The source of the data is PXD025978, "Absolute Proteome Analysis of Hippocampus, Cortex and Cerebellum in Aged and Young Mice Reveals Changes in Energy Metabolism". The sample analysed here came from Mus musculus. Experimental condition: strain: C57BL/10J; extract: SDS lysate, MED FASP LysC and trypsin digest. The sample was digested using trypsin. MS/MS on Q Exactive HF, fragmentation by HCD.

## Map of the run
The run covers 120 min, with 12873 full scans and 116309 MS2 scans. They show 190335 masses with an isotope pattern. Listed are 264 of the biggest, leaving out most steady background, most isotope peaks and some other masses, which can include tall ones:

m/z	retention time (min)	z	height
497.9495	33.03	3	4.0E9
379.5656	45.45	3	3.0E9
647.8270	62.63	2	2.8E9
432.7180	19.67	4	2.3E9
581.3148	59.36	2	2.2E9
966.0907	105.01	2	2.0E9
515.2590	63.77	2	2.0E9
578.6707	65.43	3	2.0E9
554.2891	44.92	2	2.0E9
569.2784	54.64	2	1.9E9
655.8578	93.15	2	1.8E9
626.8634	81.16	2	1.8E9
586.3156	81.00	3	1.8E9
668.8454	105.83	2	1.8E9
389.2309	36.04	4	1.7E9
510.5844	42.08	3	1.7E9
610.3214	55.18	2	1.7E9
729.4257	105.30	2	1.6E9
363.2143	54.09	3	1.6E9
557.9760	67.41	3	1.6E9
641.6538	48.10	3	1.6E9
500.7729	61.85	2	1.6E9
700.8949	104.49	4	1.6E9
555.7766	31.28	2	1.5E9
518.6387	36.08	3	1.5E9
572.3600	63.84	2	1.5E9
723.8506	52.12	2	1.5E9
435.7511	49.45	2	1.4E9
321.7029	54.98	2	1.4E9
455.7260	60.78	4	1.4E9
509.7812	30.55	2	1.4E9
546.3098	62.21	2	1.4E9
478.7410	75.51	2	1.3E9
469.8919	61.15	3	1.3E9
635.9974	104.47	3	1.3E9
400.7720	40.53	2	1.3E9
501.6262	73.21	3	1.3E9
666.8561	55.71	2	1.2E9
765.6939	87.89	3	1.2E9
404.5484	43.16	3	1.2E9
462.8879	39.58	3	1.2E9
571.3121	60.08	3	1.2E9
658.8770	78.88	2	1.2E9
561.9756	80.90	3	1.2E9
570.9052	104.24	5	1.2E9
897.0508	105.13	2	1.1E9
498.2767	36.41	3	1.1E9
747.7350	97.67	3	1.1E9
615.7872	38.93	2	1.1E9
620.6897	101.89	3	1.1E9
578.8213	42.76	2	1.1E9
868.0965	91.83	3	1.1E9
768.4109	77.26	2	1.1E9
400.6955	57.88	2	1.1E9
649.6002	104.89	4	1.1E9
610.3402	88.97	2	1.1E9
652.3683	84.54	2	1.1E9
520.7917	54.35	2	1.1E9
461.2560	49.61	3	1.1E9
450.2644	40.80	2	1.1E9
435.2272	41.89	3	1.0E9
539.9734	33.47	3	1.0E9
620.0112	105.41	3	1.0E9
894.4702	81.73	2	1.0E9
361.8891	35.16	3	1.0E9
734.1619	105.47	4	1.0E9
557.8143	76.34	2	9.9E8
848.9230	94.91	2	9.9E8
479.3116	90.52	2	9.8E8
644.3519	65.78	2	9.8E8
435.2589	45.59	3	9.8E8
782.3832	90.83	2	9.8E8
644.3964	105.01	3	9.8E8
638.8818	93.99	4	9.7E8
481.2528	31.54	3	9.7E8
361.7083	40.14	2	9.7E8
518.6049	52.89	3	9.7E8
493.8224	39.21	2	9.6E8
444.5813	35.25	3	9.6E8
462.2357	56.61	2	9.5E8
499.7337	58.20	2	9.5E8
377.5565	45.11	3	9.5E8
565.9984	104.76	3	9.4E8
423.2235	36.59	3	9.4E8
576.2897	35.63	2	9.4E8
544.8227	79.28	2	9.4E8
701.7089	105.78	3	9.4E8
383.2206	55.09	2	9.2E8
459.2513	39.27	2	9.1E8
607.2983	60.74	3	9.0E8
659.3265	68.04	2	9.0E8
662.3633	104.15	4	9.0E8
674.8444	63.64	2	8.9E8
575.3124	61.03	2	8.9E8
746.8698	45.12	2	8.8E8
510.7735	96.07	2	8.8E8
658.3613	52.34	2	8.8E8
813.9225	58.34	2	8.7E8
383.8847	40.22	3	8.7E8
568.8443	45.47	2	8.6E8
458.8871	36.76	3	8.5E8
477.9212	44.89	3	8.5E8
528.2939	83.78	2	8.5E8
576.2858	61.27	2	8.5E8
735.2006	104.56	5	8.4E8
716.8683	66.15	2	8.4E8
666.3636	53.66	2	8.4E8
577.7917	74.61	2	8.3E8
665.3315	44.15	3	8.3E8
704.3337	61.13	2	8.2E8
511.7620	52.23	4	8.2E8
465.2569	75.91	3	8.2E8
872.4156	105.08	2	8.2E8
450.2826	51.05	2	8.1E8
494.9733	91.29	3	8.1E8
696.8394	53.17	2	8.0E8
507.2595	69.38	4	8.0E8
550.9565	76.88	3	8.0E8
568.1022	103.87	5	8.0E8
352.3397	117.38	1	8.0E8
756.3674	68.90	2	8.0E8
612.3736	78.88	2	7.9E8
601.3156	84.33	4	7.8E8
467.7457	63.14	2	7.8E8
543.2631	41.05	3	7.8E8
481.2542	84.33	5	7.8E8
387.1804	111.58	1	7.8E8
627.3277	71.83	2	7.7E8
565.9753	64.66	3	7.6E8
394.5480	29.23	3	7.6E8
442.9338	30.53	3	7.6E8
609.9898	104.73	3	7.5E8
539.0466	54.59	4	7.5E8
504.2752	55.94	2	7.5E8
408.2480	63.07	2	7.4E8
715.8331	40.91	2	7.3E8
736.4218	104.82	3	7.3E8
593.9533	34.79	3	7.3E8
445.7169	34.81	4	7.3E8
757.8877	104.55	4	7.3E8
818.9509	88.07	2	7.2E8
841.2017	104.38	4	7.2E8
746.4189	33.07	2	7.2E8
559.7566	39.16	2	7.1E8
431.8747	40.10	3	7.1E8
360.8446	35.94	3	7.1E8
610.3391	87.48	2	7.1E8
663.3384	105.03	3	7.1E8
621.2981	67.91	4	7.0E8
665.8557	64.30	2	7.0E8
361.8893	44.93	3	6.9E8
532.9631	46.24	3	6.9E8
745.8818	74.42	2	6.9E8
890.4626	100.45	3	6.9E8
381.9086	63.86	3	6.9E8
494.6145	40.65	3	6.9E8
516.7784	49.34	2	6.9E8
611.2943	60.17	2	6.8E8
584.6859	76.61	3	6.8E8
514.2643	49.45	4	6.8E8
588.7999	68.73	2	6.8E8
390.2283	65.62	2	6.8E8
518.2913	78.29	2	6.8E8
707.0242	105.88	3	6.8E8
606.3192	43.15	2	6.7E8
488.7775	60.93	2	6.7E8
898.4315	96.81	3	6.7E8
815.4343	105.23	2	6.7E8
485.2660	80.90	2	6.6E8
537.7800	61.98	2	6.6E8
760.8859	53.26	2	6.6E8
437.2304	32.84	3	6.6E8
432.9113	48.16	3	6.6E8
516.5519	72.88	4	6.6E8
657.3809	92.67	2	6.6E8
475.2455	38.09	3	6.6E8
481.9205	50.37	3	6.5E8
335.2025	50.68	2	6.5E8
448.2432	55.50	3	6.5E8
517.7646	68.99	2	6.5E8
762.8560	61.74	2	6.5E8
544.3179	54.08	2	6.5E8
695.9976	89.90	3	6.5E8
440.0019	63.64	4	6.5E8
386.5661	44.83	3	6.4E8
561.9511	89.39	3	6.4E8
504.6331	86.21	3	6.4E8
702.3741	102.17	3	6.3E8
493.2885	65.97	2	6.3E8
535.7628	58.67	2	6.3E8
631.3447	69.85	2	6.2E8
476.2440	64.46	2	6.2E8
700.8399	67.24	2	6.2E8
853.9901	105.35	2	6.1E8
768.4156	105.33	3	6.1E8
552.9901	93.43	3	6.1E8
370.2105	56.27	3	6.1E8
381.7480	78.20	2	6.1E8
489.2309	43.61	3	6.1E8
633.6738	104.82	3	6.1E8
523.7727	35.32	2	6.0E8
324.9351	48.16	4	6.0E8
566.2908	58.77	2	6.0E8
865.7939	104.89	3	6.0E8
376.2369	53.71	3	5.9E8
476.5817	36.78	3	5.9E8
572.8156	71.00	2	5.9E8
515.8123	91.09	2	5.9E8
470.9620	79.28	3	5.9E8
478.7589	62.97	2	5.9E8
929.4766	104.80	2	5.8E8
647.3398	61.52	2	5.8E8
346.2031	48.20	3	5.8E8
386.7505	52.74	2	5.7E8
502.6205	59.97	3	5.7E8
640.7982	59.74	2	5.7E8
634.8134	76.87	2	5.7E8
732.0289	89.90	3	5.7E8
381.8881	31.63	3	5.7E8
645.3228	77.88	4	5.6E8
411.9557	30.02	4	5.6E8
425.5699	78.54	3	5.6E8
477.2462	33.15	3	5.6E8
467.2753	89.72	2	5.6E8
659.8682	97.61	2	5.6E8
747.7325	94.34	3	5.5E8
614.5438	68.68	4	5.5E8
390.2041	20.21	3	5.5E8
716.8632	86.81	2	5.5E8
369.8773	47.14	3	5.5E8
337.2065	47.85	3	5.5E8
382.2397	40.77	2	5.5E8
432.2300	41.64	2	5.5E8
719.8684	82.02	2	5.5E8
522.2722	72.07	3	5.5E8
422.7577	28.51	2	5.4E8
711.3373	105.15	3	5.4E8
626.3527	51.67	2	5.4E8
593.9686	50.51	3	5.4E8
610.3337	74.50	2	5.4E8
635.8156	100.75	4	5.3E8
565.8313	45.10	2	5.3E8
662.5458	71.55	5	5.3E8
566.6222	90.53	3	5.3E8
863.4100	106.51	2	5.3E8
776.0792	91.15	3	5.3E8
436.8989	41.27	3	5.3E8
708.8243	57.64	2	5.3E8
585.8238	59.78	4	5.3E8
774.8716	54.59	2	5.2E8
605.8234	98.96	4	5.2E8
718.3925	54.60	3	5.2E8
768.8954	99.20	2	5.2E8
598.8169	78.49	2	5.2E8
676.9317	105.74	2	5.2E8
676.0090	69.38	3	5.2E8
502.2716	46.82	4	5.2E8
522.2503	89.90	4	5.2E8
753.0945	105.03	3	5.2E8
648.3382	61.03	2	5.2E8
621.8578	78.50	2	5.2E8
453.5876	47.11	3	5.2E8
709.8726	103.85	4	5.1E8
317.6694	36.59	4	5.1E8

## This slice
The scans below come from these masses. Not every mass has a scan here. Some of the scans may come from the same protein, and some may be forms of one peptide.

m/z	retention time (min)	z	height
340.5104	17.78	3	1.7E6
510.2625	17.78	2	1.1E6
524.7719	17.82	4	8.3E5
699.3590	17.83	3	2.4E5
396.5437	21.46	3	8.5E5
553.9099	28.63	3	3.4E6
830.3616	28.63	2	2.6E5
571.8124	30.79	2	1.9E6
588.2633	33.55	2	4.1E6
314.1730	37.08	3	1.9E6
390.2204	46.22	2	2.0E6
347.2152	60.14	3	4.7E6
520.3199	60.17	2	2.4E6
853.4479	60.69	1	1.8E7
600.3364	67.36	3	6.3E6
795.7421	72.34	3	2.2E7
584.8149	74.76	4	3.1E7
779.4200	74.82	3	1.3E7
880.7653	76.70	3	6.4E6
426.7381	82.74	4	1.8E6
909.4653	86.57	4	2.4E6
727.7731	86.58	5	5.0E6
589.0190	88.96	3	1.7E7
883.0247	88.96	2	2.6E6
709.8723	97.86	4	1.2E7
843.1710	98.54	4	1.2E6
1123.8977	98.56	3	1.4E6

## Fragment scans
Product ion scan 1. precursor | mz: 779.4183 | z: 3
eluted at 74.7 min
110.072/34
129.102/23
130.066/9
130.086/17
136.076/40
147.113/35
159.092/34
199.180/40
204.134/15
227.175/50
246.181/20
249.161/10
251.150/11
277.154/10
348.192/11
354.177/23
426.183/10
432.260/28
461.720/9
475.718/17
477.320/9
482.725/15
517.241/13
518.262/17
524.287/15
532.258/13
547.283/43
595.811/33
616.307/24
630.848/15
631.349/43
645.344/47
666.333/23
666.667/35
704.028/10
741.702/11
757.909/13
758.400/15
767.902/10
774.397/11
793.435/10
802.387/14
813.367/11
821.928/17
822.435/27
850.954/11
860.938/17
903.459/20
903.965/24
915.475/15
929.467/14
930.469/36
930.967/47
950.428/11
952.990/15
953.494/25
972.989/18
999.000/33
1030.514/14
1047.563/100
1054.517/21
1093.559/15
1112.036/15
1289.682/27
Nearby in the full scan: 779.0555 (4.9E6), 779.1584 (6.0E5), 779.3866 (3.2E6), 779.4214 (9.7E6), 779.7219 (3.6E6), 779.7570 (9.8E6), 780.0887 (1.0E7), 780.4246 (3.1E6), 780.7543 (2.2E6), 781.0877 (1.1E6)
Peak annotations:
147.113  y1 +K
246.181  y2 +V
432.260  y3 +W
1047.563  y8
524.287  y8++
930.469  y16++
999.000  y17++ +H
666.333  y17+++
704.028  y18+++ +L
227.175  b2 +LL
477.320  b4 +LH
1093.559  b10
547.283  b10++
595.811  b11++ +P
1289.682  b12 +V
645.344  b12++
757.909  b14++ +PQ
821.928  b15++ +Q
903.459  b16++ +Y
952.990  b17++ +V
129.102  y1-H2O
130.086  y1-NH3
199.180  a2
251.150  LH internal
354.177  PQQ internal
517.241  PQQY internal
616.307  PQQYV internal
802.387  PQQYVW internal
110.072  Imm-H
136.076  Imm-Y
159.092  Imm-W
666.667  y17+++ 13C
822.435  b15++ 13C
903.965  b16++ 13C
930.967  y16++ 13C
953.494  b17++ 13C
Candidates: {"LLLHCEGRGNPVPQQYVWVK": "99%"}
Source protein: Cell adhesion molecule 3 (Cadm3, Q99N28)

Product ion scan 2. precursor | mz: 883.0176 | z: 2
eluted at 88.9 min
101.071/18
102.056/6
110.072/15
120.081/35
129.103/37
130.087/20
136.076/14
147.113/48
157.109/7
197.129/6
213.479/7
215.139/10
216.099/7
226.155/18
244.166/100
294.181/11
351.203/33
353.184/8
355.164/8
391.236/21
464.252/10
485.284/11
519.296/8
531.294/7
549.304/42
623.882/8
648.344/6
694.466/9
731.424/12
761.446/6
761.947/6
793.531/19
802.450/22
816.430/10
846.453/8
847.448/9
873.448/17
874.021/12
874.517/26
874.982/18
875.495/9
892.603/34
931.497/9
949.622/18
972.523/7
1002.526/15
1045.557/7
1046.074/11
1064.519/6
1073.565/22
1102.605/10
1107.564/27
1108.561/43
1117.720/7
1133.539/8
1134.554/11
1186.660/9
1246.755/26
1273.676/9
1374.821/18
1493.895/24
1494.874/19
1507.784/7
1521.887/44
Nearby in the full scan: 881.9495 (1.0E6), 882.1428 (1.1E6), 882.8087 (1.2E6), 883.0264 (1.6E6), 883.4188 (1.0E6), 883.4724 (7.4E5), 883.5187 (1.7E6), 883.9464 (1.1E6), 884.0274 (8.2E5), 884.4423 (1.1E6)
Peak annotations:
147.113  y1 +K
244.166  y2 +P
391.236  y3 +F
519.296  y4 +Q
648.344  y5 +E
816.430  y7 +PA
873.448  y8 +G
972.523  y9 +V
694.466  b6
793.531  b7 +V
892.603  b8 +V
949.622  b9 +G
1117.720  b11 +PA
1246.755  b12 +E
623.882  b12++
1374.821  b13 +Q
1521.887  b14 +F
761.446  b14++
129.103  y1-H2O
130.087  y1-NH3
226.155  y2-H2O
1493.895  y14-H2O
1494.874  y14-NH3
874.021  p-H2O++
874.517  p-NH3++
197.129  TI-H2O internal
215.139  TI internal
355.164  GPAE internal
101.071  Imm-Q
102.056  Imm-E
120.081  Imm-F
761.947  b14++ 13C
Candidates: {"RPTILLVVGPAEQFPK": "90%"}
Source protein: Isoform 4 of Mitochondrial adenyl nucleotide antiporter SLC25A25 (Slc25a25, A2ASZ8-4)

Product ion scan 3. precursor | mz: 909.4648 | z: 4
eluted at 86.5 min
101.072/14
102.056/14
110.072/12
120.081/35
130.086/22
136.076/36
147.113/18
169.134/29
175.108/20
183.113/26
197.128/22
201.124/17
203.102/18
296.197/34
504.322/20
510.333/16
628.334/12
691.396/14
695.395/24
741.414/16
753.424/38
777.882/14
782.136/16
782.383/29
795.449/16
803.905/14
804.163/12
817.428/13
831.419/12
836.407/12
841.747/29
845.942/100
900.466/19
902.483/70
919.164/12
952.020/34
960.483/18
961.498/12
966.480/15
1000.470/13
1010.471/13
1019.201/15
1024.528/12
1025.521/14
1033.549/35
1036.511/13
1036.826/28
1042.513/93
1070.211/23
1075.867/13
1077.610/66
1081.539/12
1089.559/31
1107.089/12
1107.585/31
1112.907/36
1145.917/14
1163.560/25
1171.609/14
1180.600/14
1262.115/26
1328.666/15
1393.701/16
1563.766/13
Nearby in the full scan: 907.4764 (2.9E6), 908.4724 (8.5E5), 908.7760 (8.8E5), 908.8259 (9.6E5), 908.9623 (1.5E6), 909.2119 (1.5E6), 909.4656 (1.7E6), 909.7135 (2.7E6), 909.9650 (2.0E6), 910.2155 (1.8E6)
Peak annotations:
147.113  y1 +K
695.395  y12++
817.428  y14++ +ED
845.942  y15++ +G
902.483  y16++ +L
952.020  y17++ +V
1033.549  y18++ +Y
1107.089  y19++ +F
1171.609  y20++ +E
1328.666  y23++ +GQE
1042.513  y27+++
201.124  b2 +VT
510.333  b5 +LPV
1163.560  b31+++
130.086  y1-NH3
1024.528  y18-H2O++
183.113  b2-H2O
296.197  b3-H2O
961.498  b9-H2O
169.134  PV-CO internal
197.128  PV internal
101.072  Imm-Q
102.056  Imm-E
110.072  Imm-H
120.081  Imm-F
136.076  Imm-Y
Candidates: {"VTLPVPDQEGQEEFYVLGEDARAQPQNLARHK": "90%"}
Source protein: UBX domain-containing protein 6 (Ubxn6, Q99PL6)

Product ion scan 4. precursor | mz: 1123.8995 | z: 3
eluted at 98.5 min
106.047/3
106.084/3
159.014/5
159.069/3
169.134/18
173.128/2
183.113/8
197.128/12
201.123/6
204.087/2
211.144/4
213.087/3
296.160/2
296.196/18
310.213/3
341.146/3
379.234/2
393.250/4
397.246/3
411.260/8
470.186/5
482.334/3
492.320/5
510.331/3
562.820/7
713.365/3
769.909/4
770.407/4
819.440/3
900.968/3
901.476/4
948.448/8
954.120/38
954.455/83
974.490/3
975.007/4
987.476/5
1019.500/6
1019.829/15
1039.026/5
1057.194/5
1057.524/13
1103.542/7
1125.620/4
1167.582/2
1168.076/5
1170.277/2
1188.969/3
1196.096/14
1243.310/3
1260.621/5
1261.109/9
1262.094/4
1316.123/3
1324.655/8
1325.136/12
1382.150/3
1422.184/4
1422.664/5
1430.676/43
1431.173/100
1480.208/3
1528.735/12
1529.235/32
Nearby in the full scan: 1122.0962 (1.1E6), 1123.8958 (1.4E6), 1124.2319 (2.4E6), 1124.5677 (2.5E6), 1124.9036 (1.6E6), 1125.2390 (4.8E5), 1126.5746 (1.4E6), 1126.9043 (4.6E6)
Relative to scan 3, this peptide measures about 265.15 Da lighter. Recurring here: that scan's b2 and b5. Moved by the same mass, divided by the ion's charge: scan 3's y12++ to 562.820 (y10++ here), y15++ to 713.365 (y13++ here), y16++ to 769.909 (y14++ here), y17++ to 819.440 (y15++ here), y18++ to 900.968 (y16++ here).
Peak annotations:
562.820  y10++
713.365  y13++ +GED
769.909  y14++ +L
819.440  y15++ +V
900.968  y16++ +Y
974.490  y17++ +F
1039.026  y18++ +E
1103.542  y19++ +E
1167.582  y20++ +Q
1196.096  y21++ +G
1260.621  y22++ +E
1324.655  y23++ +Q
1382.150  y24++ +D
1430.676  y25++ +P
1480.208  y26++ +V
1528.735  y27++ +P
1057.194  y28+++ +L
201.123  b2 +VT
411.260  b4 +LP
510.331  b5 +V
1422.664  b13
1316.123  y23-NH3++
1422.184  y25-NH3++
183.113  b2-H2O
296.196  b3-H2O
393.250  b4-H2O
492.320  b5-H2O
1019.500  b10-NH3
173.128  a2
482.334  a5
310.213  LPV internal
341.146  PDQ internal
470.186  PDQE internal
770.407  y14++ 13C
901.476  y16++ 13C
1057.524  y28+++ 13C
1168.076  y20++ 13C
1431.173  y25++ 13C
1529.235  y27++ 13C
Candidates: {"VTLPVPDQEGQEEFYVLGEDARAQPQNLAR": "99%"}
Source protein: UBX domain-containing protein 6 (Ubxn6, Q99PL6)

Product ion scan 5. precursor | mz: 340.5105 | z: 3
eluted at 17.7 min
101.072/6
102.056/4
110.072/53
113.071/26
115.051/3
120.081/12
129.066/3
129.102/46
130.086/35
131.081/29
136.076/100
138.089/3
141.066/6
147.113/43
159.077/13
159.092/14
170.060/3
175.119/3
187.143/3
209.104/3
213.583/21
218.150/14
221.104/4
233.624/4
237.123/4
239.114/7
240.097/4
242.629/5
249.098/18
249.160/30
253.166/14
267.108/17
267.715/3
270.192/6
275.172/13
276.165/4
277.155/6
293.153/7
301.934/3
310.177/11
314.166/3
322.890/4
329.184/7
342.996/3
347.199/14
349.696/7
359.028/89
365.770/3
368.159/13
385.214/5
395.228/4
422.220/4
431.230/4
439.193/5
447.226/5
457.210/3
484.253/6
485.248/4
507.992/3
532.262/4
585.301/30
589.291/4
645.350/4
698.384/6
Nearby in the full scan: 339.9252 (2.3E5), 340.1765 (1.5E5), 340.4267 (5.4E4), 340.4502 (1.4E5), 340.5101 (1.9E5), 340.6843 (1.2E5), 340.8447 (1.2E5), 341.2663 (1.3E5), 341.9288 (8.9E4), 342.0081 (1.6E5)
Peak annotations:
147.113  y1 +K
218.150  y2 +A
484.253  y4 +HE
242.629  y4++
585.301  y5 +T
293.153  y5++
698.384  y6 +L
349.696  y6++
431.230  y7++ +Y
159.077  b2 +GT
129.102  y1-H2O
130.086  y1-NH3
329.184  y3-H2O
233.624  y4-H2O++
422.220  y7-H2O++
141.066  b2-H2O
131.081  a2
221.104  TH-H2O internal
239.114  TH internal
249.098  HE-H2O internal
249.160  YL-CO internal
267.108  HE internal
277.155  YL internal
368.159  THE internal
439.193  THEA internal
102.056  Imm-E
110.072  Imm-H
136.076  Imm-Y
Candidates: {"GTYLTHEAK": "99%"}
Source protein: Cell adhesion molecule 3 (Cadm3, Q99N28)

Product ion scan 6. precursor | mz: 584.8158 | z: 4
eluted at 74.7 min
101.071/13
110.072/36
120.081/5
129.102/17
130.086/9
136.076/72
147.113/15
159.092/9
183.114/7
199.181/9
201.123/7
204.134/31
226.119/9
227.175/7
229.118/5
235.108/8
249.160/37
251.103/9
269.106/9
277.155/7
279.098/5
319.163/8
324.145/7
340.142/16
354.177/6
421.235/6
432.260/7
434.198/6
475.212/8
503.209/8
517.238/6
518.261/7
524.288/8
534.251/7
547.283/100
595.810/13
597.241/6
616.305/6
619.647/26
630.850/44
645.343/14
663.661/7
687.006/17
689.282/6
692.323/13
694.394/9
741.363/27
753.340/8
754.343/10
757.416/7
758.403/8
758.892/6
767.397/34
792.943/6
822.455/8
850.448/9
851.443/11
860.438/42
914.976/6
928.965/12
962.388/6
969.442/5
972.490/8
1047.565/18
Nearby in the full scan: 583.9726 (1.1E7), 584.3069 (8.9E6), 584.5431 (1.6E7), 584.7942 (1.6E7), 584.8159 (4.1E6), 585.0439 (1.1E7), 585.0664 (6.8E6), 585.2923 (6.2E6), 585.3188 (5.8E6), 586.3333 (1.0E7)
Same neutral mass as scan 1, in a different charge state and at about the same time. The peaks in common include that scan's b2, b10++, b11++, b12++, y1, y3, y8 and y8++.
Peak annotations:
147.113  y1 +K
432.260  y3 +WV
694.394  y5 +YV
822.455  y6 +Q
1047.565  y8 +PQ
524.288  y8++
227.175  b2 +LL
547.283  b10++
595.810  b11++ +P
645.343  b12++ +V
129.102  y1-H2O
130.086  y1-NH3
199.181  a2
354.177  PQQ internal
517.238  PQQY internal
101.071  Imm-Q
110.072  Imm-H
136.076  Imm-Y
159.092  Imm-W
Candidates: {"LLLHCEGRGNPVPQQYVWVK": "90%"}
Source protein: Cell adhesion molecule 3 (Cadm3, Q99N28)

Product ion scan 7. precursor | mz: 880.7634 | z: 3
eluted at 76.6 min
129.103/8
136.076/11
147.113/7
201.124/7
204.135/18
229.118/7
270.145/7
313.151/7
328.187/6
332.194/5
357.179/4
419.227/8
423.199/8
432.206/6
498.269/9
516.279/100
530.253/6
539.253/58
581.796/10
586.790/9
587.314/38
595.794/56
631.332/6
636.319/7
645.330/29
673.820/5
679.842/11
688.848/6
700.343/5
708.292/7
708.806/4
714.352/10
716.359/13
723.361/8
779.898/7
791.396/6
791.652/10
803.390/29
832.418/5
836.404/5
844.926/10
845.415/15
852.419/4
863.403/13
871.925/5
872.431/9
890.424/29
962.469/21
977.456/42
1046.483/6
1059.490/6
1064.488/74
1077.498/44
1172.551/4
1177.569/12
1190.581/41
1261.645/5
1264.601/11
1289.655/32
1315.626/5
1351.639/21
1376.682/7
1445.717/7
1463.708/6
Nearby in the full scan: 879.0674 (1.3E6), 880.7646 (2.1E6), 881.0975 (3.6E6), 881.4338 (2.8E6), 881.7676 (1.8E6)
Peak annotations:
147.113  y1 +K
204.135  y2 +G
332.194  y3 +Q
419.227  y4 +S
516.279  y5 +P
587.314  y6 +A
716.359  y7 +E
803.390  y8 +S
890.424  y9 +S
977.456  y10 +S
1064.488  y11 +S
1177.569  y12 +L
1264.601  y13 +S
1351.639  y14 +S
700.343  b6
863.403  b7 +Y
432.206  b7++
962.469  b8 +V
1077.498  b9 +D
539.253  b9++
1190.581  b10 +L
595.794  b10++
1289.655  b11 +V
645.330  b11++
1376.682  b12 +S
688.848  b12++
1463.708  b13 +S
832.418  b15++ +LS
129.103  y1-H2O
498.269  y5-H2O
1046.483  y11-H2O
423.199  b7-H2O++
1059.490  b9-H2O
586.790  b10-H2O++
636.319  b11-H2O++
679.842  b12-H2O++
1445.717  b13-H2O
723.361  b13-H2O++
779.898  b14-H2O++
201.124  SL internal
229.118  DL internal
313.151  PSQ internal
328.187  VDL internal
136.076  Imm-Y
Candidates: {"ETARQNYVDLVSSLSSSSEAPSQGK": "99%"}
Source protein: Enoyl-CoA delta isomerase 2 (Eci2, Q9WUR2)

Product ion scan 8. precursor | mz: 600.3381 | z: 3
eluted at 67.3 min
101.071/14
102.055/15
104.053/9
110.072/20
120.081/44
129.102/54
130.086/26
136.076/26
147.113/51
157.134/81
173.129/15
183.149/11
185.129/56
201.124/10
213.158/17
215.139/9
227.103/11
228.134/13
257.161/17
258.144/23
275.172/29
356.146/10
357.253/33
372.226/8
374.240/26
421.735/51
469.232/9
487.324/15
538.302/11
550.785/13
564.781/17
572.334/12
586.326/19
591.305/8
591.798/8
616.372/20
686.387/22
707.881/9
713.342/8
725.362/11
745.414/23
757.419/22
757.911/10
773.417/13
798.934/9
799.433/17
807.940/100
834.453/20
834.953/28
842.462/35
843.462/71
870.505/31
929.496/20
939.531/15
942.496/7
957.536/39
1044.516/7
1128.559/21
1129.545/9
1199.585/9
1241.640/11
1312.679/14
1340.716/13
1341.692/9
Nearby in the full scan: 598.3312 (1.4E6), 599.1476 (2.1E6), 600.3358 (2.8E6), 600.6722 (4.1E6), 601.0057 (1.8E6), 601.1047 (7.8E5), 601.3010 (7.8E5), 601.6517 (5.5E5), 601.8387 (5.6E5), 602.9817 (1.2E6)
Peak annotations:
147.113  y1 +K
275.172  y2 +Q
374.240  y3 +V
487.324  y4 +I
616.372  y5 +E
745.414  y6 +E
842.462  y7 +P
421.735  y7++
929.496  y8 +S
1044.516  y9 +D
707.881  y12++ +RIT
757.419  y13++ +V
807.940  y14++ +T
843.462  y15++ +A
185.129  b2 +LA
870.505  b8
957.536  b9 +S
1312.679  b12 +PEE
129.102  y1-H2O
130.086  y1-NH3
257.161  y2-H2O
258.144  y2-NH3
564.781  y10-NH3++
798.934  y14-H2O++
799.433  y14-NH3++
834.453  y15-H2O++
834.953  y15-NH3++
939.531  b9-H2O
157.134  a2
173.129  TV-CO internal
201.124  TV internal
213.158  IV internal
215.139  IT internal
227.103  PE internal
228.134  VQ internal
356.146  PEE internal
469.232  PEEI internal
101.071  Imm-Q
102.055  Imm-E
Candidates: {"LATVRITDSPEEIVQK": "99%"}
Source protein: Tryptophan--tRNA ligase, mitochondrial (Wars2, Q9CYK1)

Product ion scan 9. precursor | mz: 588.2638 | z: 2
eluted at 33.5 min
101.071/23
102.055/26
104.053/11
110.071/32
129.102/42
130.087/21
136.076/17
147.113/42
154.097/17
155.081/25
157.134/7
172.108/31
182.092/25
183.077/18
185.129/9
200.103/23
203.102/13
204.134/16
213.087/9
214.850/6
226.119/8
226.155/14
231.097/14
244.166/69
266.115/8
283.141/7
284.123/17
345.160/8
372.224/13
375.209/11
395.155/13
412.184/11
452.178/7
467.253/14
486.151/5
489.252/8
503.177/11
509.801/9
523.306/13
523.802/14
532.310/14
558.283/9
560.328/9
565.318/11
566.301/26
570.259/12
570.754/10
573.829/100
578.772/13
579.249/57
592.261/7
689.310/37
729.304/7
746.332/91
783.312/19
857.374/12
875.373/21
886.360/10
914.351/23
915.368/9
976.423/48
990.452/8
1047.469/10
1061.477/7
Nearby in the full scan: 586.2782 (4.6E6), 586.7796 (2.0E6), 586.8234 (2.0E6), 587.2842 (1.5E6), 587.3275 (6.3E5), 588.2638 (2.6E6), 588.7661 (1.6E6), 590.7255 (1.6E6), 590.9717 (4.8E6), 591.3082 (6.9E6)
Peak annotations:
147.113  y1 +K
244.166  y2 +P
375.209  y3 +M
489.252  y4 +N
592.261  y5 +C
689.310  y6 +P
345.160  y6++
746.332  y7 +G
875.373  y8 +E
976.423  y9 +T
1047.469  y10 +A
200.103  b2 +QA
129.102  y1-H2O
130.087  y1-NH3
226.155  y2-H2O
729.304  y7-NH3
857.374  y8-H2O
182.092  b2-H2O
183.077  b2-NH3
283.141  b3-H2O
284.123  b3-NH3
412.184  b4-H2O
783.312  b8-H2O
914.351  b9-H2O
101.071  a1
172.108  a2
579.249  p-H2O++
155.081  GP internal
203.102  TE-CO internal
213.087  TE-H2O internal
231.097  TE internal
102.055  Imm-E
104.053  Imm-M
Candidates: {"QATEGPCNMPK": "99%"}
Source protein: Enoyl-CoA delta isomerase 2 (Eci2, Q9WUR2)

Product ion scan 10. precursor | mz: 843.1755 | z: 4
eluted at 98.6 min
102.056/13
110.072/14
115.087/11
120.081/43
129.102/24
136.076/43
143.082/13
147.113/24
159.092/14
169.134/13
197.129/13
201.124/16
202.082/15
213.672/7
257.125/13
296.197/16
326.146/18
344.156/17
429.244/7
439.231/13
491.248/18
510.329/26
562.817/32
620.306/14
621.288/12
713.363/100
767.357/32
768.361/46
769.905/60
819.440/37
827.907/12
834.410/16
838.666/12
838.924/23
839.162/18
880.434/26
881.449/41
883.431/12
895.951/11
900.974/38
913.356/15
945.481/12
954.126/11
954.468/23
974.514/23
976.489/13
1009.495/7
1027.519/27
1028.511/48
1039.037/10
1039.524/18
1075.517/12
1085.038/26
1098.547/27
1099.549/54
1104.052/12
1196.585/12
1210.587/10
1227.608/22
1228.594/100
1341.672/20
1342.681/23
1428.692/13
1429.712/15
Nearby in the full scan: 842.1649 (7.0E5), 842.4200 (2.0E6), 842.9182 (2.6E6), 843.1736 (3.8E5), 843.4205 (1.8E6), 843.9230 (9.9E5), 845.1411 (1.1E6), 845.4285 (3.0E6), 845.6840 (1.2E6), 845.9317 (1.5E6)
The same neutral mass as scan 4, at another charge and at about the same time. The peaks in common include scan 4's b2, b5, y10++, y13++, y14++, y15++, y16++ and y18++.
Peak annotations:
562.817  y10++
713.363  y13++ +GED
769.905  y14++ +L
819.440  y15++ +V
900.974  y16++ +Y
974.514  y17++ +F
1039.037  y18++ +E
883.431  y23+++
954.126  y25+++ +PD
201.124  b2 +VT
510.329  b5 +LPV
296.197  b3-H2O
1228.594  b22-NH3++
838.666  p-H2O++++
838.924  p-NH3++++
169.134  PV-CO internal
197.129  PV internal
102.056  Imm-E
120.081  Imm-F
136.076  Imm-Y
954.468  y25+++ 13C
Candidates: {"VTLPVPDQEGQEEFYVLGEDARAQPQNLAR": "90%"}
Source protein: UBX domain-containing protein 6 (Ubxn6, Q99PL6)
Apparently also in the isolation window: AANSLEAFIFETQDK, 2+, precursor 842.42. Ions: b2 143.082, y1 147.113, b3 257.125, b4 344.156, y4 491.248, y6 767.357, y8 1027.519, y9 1098.547

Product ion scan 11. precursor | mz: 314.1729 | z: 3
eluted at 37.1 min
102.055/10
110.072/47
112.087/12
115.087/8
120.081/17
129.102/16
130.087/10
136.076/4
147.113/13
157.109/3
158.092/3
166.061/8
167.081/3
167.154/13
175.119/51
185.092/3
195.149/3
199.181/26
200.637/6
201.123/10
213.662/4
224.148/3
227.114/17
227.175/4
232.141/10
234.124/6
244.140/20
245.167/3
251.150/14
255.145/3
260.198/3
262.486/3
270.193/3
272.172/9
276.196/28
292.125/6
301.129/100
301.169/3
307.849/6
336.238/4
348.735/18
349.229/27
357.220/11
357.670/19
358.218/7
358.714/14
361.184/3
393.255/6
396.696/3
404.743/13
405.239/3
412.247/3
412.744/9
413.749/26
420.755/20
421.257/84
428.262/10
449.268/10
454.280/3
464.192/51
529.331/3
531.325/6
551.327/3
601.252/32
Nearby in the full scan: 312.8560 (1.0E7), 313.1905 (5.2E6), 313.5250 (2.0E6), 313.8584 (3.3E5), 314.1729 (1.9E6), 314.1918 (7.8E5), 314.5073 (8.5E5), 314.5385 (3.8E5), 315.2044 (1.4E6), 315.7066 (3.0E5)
Peak annotations:
175.119  y1 +R
232.141  y2 +G
361.184  y3 +E
464.192  y4 +C
601.252  y5 +H
301.129  y5++
357.670  y6++ +L
227.175  b2 +LL
157.109  y1-H2O
158.092  y1-NH3
292.125  y5-H2O++
199.181  a2
102.055  Imm-E
110.072  Imm-H
112.087  Imm-R-NH3
Candidates: {"LLLHCEGR": "99%"}
Source protein: Cell adhesion molecule 3 (Cadm3, Q99N28)

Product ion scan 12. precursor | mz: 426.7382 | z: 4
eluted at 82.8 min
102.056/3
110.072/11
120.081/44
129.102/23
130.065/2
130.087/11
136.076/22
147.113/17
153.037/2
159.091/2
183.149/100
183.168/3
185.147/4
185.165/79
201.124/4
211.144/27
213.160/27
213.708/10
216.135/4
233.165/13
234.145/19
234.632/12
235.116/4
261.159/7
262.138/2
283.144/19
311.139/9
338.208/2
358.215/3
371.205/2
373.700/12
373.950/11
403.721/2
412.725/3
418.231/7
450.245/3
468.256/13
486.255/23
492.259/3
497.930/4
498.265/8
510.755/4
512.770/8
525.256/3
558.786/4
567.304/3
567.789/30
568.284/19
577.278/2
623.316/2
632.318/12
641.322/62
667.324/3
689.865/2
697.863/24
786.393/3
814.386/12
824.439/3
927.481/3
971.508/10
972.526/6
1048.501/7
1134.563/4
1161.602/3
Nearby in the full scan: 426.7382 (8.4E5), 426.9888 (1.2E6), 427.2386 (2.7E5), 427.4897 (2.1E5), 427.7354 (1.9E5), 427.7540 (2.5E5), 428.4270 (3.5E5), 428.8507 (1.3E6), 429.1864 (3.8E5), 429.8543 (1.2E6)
Peak annotations:
147.113  y1 +K
234.145  y2 +S
371.205  y3 +H
468.256  y4 +P
234.632  y4++
824.439  y7 +ARE
412.725  y7++
971.508  y8 +F
486.255  y8++
1134.563  y9 +Y
567.789  y9++
641.322  y10++ +F
697.863  y11++ +I
497.930  y12+++ +P
373.700  y12++++
213.160  b2 +VL
129.102  y1-H2O
130.087  y1-NH3
216.135  y2-H2O
450.245  y4-H2O
403.721  y7-H2O++
558.786  y9-H2O++
632.318  y10-H2O++
185.165  a2
183.149  LP-CO internal
211.144  LP internal
233.165  IF-CO internal
261.159  IF internal
283.144  FY-CO internal
311.139  FY internal
358.215  PIF internal
102.056  Imm-E
110.072  Imm-H
120.081  Imm-F
136.076  Imm-Y
373.950  y12++++ 13C
498.265  y12+++ 13C
Candidates: {"VLPIFYFAREPHSK": "99%"}
Source protein: Ubiquitin carboxyl-terminal hydrolase 19 (Usp19, Q3UJD6)

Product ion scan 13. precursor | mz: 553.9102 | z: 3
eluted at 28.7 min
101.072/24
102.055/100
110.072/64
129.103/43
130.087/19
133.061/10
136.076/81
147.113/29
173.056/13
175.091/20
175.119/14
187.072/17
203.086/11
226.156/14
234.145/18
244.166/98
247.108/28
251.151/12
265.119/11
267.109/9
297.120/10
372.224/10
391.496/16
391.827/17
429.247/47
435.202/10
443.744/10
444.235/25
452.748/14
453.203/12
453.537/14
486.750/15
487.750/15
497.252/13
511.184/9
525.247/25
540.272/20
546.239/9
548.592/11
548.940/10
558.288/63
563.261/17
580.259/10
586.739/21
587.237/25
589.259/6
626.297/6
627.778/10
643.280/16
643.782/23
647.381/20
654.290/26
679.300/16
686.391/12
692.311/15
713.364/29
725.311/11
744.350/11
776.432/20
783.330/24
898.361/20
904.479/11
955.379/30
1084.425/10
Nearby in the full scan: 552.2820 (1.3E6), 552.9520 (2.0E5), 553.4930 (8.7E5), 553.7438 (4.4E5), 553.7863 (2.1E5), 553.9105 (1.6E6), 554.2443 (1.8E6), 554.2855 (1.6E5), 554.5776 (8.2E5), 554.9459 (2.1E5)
Peak annotations:
147.113  y1 +K
244.166  y2 +P
372.224  y3 +Q
429.247  y4 +G
558.288  y5 +E
744.350  y7 +GE
129.103  y1-H2O
130.087  y1-NH3
226.156  y2-H2O
540.272  y5-H2O
525.247  b4-H2O
654.290  b5-H2O
783.330  b6-H2O
898.361  b7-H2O
955.379  b8-H2O
1084.425  b9-H2O
102.055  a1
265.119  a2
173.056  DG internal
187.072  GE internal
251.151  LH internal
267.109  HE internal
101.072  Imm-Q
110.072  Imm-H
136.076  Imm-Y
Candidates: {"EYLHEEDGEEGQPK": "90%"}
Source protein: High mobility group nucleosome-binding domain-containing protein 5 (Hmgn5, Q9JL35)

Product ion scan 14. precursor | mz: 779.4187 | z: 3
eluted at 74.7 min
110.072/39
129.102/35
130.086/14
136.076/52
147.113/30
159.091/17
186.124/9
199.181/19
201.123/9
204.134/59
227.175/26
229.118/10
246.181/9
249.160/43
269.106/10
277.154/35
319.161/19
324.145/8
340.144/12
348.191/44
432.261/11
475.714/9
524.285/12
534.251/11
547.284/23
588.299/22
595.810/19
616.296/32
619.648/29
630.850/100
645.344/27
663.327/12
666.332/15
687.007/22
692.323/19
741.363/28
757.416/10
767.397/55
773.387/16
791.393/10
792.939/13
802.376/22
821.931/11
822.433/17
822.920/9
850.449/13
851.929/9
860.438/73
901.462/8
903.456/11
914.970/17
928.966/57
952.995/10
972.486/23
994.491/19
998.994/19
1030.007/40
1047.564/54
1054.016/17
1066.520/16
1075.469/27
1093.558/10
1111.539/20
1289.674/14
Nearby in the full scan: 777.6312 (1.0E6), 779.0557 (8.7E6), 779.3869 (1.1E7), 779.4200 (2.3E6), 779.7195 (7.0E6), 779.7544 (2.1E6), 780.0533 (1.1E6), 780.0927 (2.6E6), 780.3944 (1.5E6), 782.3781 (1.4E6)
Same neutral mass as scan 6, at another charge and at about the same time. The peaks in common include scan 6's b2, b10++, b11++, b12++, y1, y3, y8 and y8++.
Peak annotations:
147.113  y1 +K
246.181  y2 +V
432.261  y3 +W
1047.564  y8
524.285  y8++
998.994  y17++
666.332  y17+++
227.175  b2 +LL
1093.558  b10
547.284  b10++
595.810  b11++ +P
1289.674  b12 +V
645.344  b12++
821.931  b15++ +PQQ
903.456  b16++ +Y
952.995  b17++ +V
129.102  y1-H2O
130.086  y1-NH3
199.181  a2
110.072  Imm-H
136.076  Imm-Y
159.091  Imm-W
822.433  b15++ 13C
Candidates: {"LLLHCEGRGNPVPQQYVWVK": "99%"}
Source protein: Cell adhesion molecule 3 (Cadm3, Q99N28)

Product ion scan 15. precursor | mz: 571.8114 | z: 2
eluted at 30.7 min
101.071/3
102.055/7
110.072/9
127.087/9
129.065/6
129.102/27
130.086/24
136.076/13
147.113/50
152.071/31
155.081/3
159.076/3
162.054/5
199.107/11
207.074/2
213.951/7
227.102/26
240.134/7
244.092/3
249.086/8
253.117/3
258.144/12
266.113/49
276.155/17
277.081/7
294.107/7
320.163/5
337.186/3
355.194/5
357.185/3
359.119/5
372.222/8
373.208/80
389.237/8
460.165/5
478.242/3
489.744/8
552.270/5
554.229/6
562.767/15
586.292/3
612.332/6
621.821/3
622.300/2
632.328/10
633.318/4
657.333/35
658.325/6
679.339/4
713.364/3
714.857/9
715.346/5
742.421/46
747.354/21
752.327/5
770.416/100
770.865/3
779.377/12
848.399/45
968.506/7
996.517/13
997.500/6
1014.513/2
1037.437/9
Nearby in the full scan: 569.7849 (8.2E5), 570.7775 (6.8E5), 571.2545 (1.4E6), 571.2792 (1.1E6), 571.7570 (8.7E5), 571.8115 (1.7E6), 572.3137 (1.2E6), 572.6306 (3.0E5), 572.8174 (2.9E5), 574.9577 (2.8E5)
Peak annotations:
147.113  y1 +K
276.155  y2 +E
373.208  y3 +P
357.185  b3 +[+42.0106]-ASR
586.292  b5 +QT
657.333  b6 +A
770.416  b7 +I
996.517  b9 +PE
129.102  y1-H2O
130.086  y1-NH3
258.144  y2-H2O
355.194  y3-H2O
320.163  b6-H2O++
742.421  a7
199.107  PE-CO internal
227.102  PE internal
101.071  Imm-Q
102.055  Imm-E
Candidates: {"[+42.0106]-ASRQTAIPEK": "85%"}
Source protein: U2 small nuclear ribonucleoprotein auxiliary factor 35 kDa subunit-related protein 2-like (Zrsr2-ps1, Q64707)

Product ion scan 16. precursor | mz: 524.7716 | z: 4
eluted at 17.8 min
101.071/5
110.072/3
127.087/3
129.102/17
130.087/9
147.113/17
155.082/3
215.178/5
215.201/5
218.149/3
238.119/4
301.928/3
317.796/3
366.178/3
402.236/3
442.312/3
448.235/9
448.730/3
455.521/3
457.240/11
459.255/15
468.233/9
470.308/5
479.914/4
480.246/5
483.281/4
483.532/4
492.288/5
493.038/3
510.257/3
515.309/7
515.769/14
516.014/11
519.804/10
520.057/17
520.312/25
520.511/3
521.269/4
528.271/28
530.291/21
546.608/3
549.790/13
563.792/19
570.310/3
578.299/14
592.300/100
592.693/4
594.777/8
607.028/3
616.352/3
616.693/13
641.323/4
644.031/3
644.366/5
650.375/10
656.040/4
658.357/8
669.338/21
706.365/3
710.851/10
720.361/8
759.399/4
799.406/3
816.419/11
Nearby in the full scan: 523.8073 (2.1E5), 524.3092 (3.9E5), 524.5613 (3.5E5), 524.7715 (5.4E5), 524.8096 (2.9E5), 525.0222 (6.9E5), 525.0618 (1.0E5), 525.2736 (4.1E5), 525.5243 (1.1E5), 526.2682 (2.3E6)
Peak annotations:
147.113  y1 +K
218.149  y2 +A
402.236  y4 +PS
459.255  y5 +G
530.291  y6 +A
658.357  y7 +Q
759.399  y8 +T
816.419  y9 +G
457.240  y10++ +P
521.269  y12++ +AG
549.790  y13++ +G
528.271  b11++
563.792  b12++ +A
592.300  b13++ +G
669.338  b15++ +PG
480.246  b16+++ +T
546.608  b18+++ +QA
129.102  y1-H2O
130.087  y1-NH3
641.323  y7-NH3
799.406  y9-NH3
448.235  y10-H2O++
448.730  y10-NH3++
710.851  b16-H2O++
520.511  p-NH3++++
127.087  GP-CO internal
155.082  GP internal
101.071  Imm-Q
Candidates: {"RAQGRGEVGSGAGPGTQAGPSAK": "99%"}
Source protein: Ubiquitin carboxyl-terminal hydrolase 19 (Usp19, Q3UJD6)

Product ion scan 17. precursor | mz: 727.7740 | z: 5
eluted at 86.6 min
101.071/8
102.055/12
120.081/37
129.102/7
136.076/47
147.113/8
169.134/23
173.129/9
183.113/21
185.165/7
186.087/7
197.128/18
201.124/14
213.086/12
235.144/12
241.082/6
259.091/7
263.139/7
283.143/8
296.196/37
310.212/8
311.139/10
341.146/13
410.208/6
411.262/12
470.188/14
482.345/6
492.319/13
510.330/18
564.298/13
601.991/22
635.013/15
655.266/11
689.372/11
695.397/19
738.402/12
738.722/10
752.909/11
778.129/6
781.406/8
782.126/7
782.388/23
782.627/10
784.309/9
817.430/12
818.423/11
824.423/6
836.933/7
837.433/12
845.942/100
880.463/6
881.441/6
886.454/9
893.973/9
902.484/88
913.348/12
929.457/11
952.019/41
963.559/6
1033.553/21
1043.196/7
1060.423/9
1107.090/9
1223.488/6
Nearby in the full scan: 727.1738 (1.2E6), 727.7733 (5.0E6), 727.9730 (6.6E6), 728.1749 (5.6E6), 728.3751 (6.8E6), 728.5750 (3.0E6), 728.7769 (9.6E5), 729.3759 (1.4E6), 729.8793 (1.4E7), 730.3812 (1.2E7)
The same neutral mass as scan 3, at another charge and at about the same time. Shared peaks include scan 3's y1, y12++, y14++, y15++, y16++, y17++, y18++ and y19++.
Peak annotations:
147.113  y1 +K
963.559  y8
695.397  y12++
752.909  y13++ +D
817.430  y14++ +E
845.942  y15++ +G
564.298  y15+++
902.484  y16++ +L
601.991  y16+++
952.019  y17++ +V
635.013  y17+++
1033.553  y18++ +Y
689.372  y18+++
1107.090  y19++ +F
781.406  y20+++ +E
824.423  y21+++ +E
201.124  b2 +VT
411.262  b4 +LP
510.330  b5 +V
129.102  y1-H2O
836.933  y15-H2O++
837.433  y15-NH3++
893.973  y16-NH3++
183.113  b2-H2O
296.196  b3-H2O
492.319  b5-H2O
173.129  a2
169.134  PV-CO internal
186.087  GQ internal
197.128  PV internal
213.086  PD internal
235.144  YV-CO internal
241.082  EE-H2O internal
259.091  EE internal
263.139  YV internal
283.143  FY-CO internal
310.212  LPV internal
311.139  FY internal
341.146  PDQ internal
410.208  FYV internal
470.188  PDQE internal
655.266  PDQEGQ internal
101.071  Imm-Q
102.055  Imm-E
120.081  Imm-F
136.076  Imm-Y
Candidates: {"VTLPVPDQEGQEEFYVLGEDARAQPQNLARHK": "90%"}
Source protein: UBX domain-containing protein 6 (Ubxn6, Q99PL6)

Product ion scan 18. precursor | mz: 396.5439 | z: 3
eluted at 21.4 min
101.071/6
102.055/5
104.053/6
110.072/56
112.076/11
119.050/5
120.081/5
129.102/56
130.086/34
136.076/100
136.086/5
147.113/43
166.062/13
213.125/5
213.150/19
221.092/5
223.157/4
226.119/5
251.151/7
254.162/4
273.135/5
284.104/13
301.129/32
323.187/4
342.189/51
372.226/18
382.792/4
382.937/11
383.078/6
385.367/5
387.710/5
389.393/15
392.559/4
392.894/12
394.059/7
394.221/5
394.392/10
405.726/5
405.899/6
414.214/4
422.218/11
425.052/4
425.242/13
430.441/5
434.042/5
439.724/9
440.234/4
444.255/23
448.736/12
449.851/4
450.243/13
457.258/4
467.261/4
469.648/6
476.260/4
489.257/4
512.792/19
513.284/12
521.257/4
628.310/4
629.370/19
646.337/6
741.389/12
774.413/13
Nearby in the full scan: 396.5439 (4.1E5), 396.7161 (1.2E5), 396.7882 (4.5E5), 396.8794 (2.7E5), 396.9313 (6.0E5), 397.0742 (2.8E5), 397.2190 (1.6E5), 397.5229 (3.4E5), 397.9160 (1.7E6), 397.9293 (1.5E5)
Peak annotations:
147.113  y1 +K
774.413  y6
387.710  y6++
444.255  y7++ +L
342.189  y8+++ +H
301.129  b2 +YH
414.214  b3 +L
521.257  b8++
129.102  y1-H2O
130.086  y1-NH3
273.135  a2
101.071  Imm-Q
102.055  Imm-E
110.072  Imm-H
136.076  Imm-Y
Candidates: {"YHLQERVDK": "90%"}
Source protein: Choline-phosphate cytidylyltransferase A (Pcyt1a, P49586)

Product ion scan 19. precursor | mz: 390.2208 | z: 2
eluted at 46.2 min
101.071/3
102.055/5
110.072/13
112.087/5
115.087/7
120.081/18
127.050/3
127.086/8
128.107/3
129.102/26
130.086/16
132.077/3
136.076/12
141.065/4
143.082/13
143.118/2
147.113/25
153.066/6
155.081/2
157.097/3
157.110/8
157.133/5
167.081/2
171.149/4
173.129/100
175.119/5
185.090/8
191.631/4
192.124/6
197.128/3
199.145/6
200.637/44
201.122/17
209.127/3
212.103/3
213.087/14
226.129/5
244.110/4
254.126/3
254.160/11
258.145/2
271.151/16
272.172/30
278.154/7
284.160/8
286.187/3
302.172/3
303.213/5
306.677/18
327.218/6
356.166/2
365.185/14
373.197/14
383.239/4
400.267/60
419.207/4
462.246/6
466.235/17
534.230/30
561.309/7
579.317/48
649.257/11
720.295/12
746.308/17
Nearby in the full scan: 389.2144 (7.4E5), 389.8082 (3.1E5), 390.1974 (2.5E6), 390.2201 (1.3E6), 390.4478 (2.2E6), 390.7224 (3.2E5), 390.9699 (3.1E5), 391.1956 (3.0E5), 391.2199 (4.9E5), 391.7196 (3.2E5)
Peak annotations:
147.113  y1 +K
278.154  y2 +M
365.185  y3 +S
466.235  y4 +T
579.317  y5 +L
201.122  b2 +SI
129.102  y1-H2O
130.086  y1-NH3
561.309  y5-H2O
173.129  a2
284.160  LTS-H2O internal
302.172  LTS internal
Candidates: {"SILTSMK": "98%"}
Source protein: Tryptophan--tRNA ligase, mitochondrial (Wars2, Q9CYK1)

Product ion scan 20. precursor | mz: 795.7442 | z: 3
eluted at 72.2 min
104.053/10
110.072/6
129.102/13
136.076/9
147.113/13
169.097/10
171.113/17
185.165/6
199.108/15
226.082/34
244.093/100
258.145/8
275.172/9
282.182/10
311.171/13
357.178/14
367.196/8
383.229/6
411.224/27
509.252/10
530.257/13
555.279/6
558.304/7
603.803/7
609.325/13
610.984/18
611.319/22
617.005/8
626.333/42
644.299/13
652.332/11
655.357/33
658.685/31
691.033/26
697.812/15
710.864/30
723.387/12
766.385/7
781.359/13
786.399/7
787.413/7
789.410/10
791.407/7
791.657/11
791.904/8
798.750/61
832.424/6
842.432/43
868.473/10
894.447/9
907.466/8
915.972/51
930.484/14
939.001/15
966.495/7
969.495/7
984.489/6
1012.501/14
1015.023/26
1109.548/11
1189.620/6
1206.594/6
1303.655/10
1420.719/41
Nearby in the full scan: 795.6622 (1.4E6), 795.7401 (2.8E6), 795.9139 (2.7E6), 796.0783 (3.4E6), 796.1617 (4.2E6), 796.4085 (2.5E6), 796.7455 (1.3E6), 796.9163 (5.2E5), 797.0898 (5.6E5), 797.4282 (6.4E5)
Peak annotations:
147.113  y1 +K
530.257  y5
644.299  y6 +N
781.359  y7 +H
894.447  y8 +I
1420.719  y13
710.864  y13++
915.972  y17++
966.495  y18++ +T
1015.023  y19++ +P
244.093  b2 +EN
357.178  b3 +I
555.279  b5 +PT
652.332  b6 +P
129.102  y1-H2O
766.385  y14-H2O++
907.466  y17-NH3++
226.082  b2-H2O
282.182  PAL internal
367.196  PTPA internal
383.229  TPAL internal
411.224  PALE internal
609.325  PTPALE internal
110.072  Imm-H
Candidates: {"ENIPTPALEPQTTVIHNPDGNK": "99%"}
Source protein: Isoform 4 of Calcium/calmodulin-dependent protein kinase type II subunit delta (Camk2d, Q6PHZ2-5)

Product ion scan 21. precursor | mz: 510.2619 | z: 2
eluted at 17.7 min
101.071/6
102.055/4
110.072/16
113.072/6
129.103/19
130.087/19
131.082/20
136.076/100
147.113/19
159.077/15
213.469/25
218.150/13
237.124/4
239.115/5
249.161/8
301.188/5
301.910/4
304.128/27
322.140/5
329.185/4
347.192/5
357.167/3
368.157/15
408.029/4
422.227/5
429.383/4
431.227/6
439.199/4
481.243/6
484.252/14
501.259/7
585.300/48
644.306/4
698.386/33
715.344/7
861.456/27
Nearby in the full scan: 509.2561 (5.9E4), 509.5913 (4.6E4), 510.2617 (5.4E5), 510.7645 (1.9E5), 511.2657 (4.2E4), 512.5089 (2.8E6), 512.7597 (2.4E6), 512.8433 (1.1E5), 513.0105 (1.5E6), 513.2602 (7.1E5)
The same neutral mass as scan 5, in a different charge state and at about the same time. The peaks in common include scan 5's b2, y1, y2, y4, y5, y6 and y7++.
Peak annotations:
147.113  y1 +K
218.150  y2 +A
347.192  y3 +E
484.252  y4 +H
585.300  y5 +T
698.386  y6 +L
861.456  y7 +Y
431.227  y7++
159.077  b2 +GT
322.140  b3 +Y
129.103  y1-H2O
130.087  y1-NH3
329.185  y3-H2O
422.227  y7-H2O++
304.128  b3-H2O
131.082  a2
501.259  p-H2O++
239.115  TH internal
368.157  THE internal
481.243  LTHE internal
102.055  Imm-E
110.072  Imm-H
136.076  Imm-Y
Candidates: {"GTYLTHEAK": "99%"}
Source protein: Cell adhesion molecule 3 (Cadm3, Q99N28)

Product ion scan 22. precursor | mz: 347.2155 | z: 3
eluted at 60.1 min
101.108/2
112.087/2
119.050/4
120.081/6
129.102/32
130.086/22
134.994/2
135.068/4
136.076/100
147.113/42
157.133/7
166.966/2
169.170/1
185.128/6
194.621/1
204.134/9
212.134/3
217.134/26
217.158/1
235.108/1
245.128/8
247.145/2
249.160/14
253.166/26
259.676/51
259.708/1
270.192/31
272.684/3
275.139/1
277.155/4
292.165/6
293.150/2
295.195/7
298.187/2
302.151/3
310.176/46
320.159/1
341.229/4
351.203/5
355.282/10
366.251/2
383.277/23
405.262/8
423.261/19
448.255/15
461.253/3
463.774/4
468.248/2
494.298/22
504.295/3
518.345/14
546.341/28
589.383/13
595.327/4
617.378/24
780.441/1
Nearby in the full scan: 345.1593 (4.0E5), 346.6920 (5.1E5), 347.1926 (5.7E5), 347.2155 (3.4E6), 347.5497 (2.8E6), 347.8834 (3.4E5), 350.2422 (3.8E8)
Peak annotations:
147.113  y1 +K
310.176  y2 +Y
423.261  y3 +L
212.134  y3++
494.298  y4 +A
463.774  y7++ +RLY
270.192  b2 +LR
383.277  b3 +L
546.341  b4 +Y
617.378  b5 +A
129.102  y1-H2O
130.086  y1-NH3
292.165  y2-H2O
293.150  y2-NH3
253.166  b2-NH3
366.251  b3-NH3
355.282  a3
518.345  a4
589.383  a5
157.133  AL-CO internal
185.128  AL internal
235.108  YA internal
249.160  LY-CO internal
277.155  LY internal
504.295  RLYA internal
101.108  Imm-K
112.087  Imm-R-NH3
136.076  Imm-Y
Candidates: {"LRLYALYK": "99%"}
Source protein: Enoyl-CoA delta isomerase 2 (Eci2, Q9WUR2)

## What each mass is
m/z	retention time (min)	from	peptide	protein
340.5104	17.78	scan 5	GTYLTHEAK	Cadm3
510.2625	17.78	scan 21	GTYLTHEAK	Cadm3
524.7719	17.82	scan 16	RAQGRGEVGSGAGPGTQAGPSAK	Usp19
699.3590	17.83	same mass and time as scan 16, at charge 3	RAQGRGEVGSGAGPGTQAGPSAK	Usp19
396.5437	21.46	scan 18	YHLQERVDK	Pcyt1a
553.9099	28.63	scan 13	EYLHEEDGEEGQPK	Hmgn5
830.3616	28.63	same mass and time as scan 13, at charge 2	EYLHEEDGEEGQPK	Hmgn5
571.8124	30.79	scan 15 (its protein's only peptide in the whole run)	[+42.0106]-ASRQTAIPEK	Zrsr2-ps1 (rests on one peptide)
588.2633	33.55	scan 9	QATEGPCNMPK	Eci2
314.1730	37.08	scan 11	LLLHCEGR	Cadm3
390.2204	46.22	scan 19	SILTSMK	Wars2
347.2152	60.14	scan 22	LRLYALYK	Eci2
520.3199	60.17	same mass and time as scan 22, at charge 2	LRLYALYK	Eci2
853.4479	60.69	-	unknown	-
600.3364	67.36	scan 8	LATVRITDSPEEIVQK	Wars2
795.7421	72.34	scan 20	ENIPTPALEPQTTVIHNPDGNK	Camk2d
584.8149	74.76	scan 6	LLLHCEGRGNPVPQQYVWVK	Cadm3
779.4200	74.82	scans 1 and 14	LLLHCEGRGNPVPQQYVWVK	Cadm3
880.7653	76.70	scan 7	ETARQNYVDLVSSLSSSSEAPSQGK	Eci2
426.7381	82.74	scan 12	VLPIFYFAREPHSK	Usp19
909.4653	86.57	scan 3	VTLPVPDQEGQEEFYVLGEDARAQPQNLARHK	Ubxn6
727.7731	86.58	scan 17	VTLPVPDQEGQEEFYVLGEDARAQPQNLARHK	Ubxn6
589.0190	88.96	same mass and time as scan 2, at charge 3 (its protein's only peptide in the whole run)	RPTILLVVGPAEQFPK	Slc25a25 (rests on one peptide)
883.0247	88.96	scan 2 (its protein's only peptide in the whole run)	RPTILLVVGPAEQFPK	Slc25a25 (rests on one peptide)
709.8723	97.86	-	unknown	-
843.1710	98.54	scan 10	VTLPVPDQEGQEEFYVLGEDARAQPQNLAR	Ubxn6
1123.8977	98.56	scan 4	VTLPVPDQEGQEEFYVLGEDARAQPQNLAR	Ubxn6

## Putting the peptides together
- Scans 1, 5, 6, 11, 14 and 21: 3 peptides of Cell adhesion molecule 3 (Cadm3, Q99N28). These scans cover residues 248-267 and 358-366 of its 396 residues.
- Scans 3, 4, 10 and 17: 2 peptides of UBX domain-containing protein 6 (Ubxn6, Q99PL6). These scans cover residues 226-257 of its 442 residues.
- Scans 7, 9 and 22: 3 peptides of Enoyl-CoA delta isomerase 2 (Eci2, Q9WUR2). These scans cover residues 61-79 and 103-127 of its 391 residues.
- Scans 8 and 19: 2 peptides of Tryptophan--tRNA ligase, mitochondrial (Wars2, Q9CYK1). These scans cover residues 209-215 and 235-250 of its 360 residues.
- Scans 12 and 16: 2 peptides of Ubiquitin carboxyl-terminal hydrolase 19 (Usp19, Q3UJD6). These scans cover residues 184-206 and 724-737 of its 1360 residues.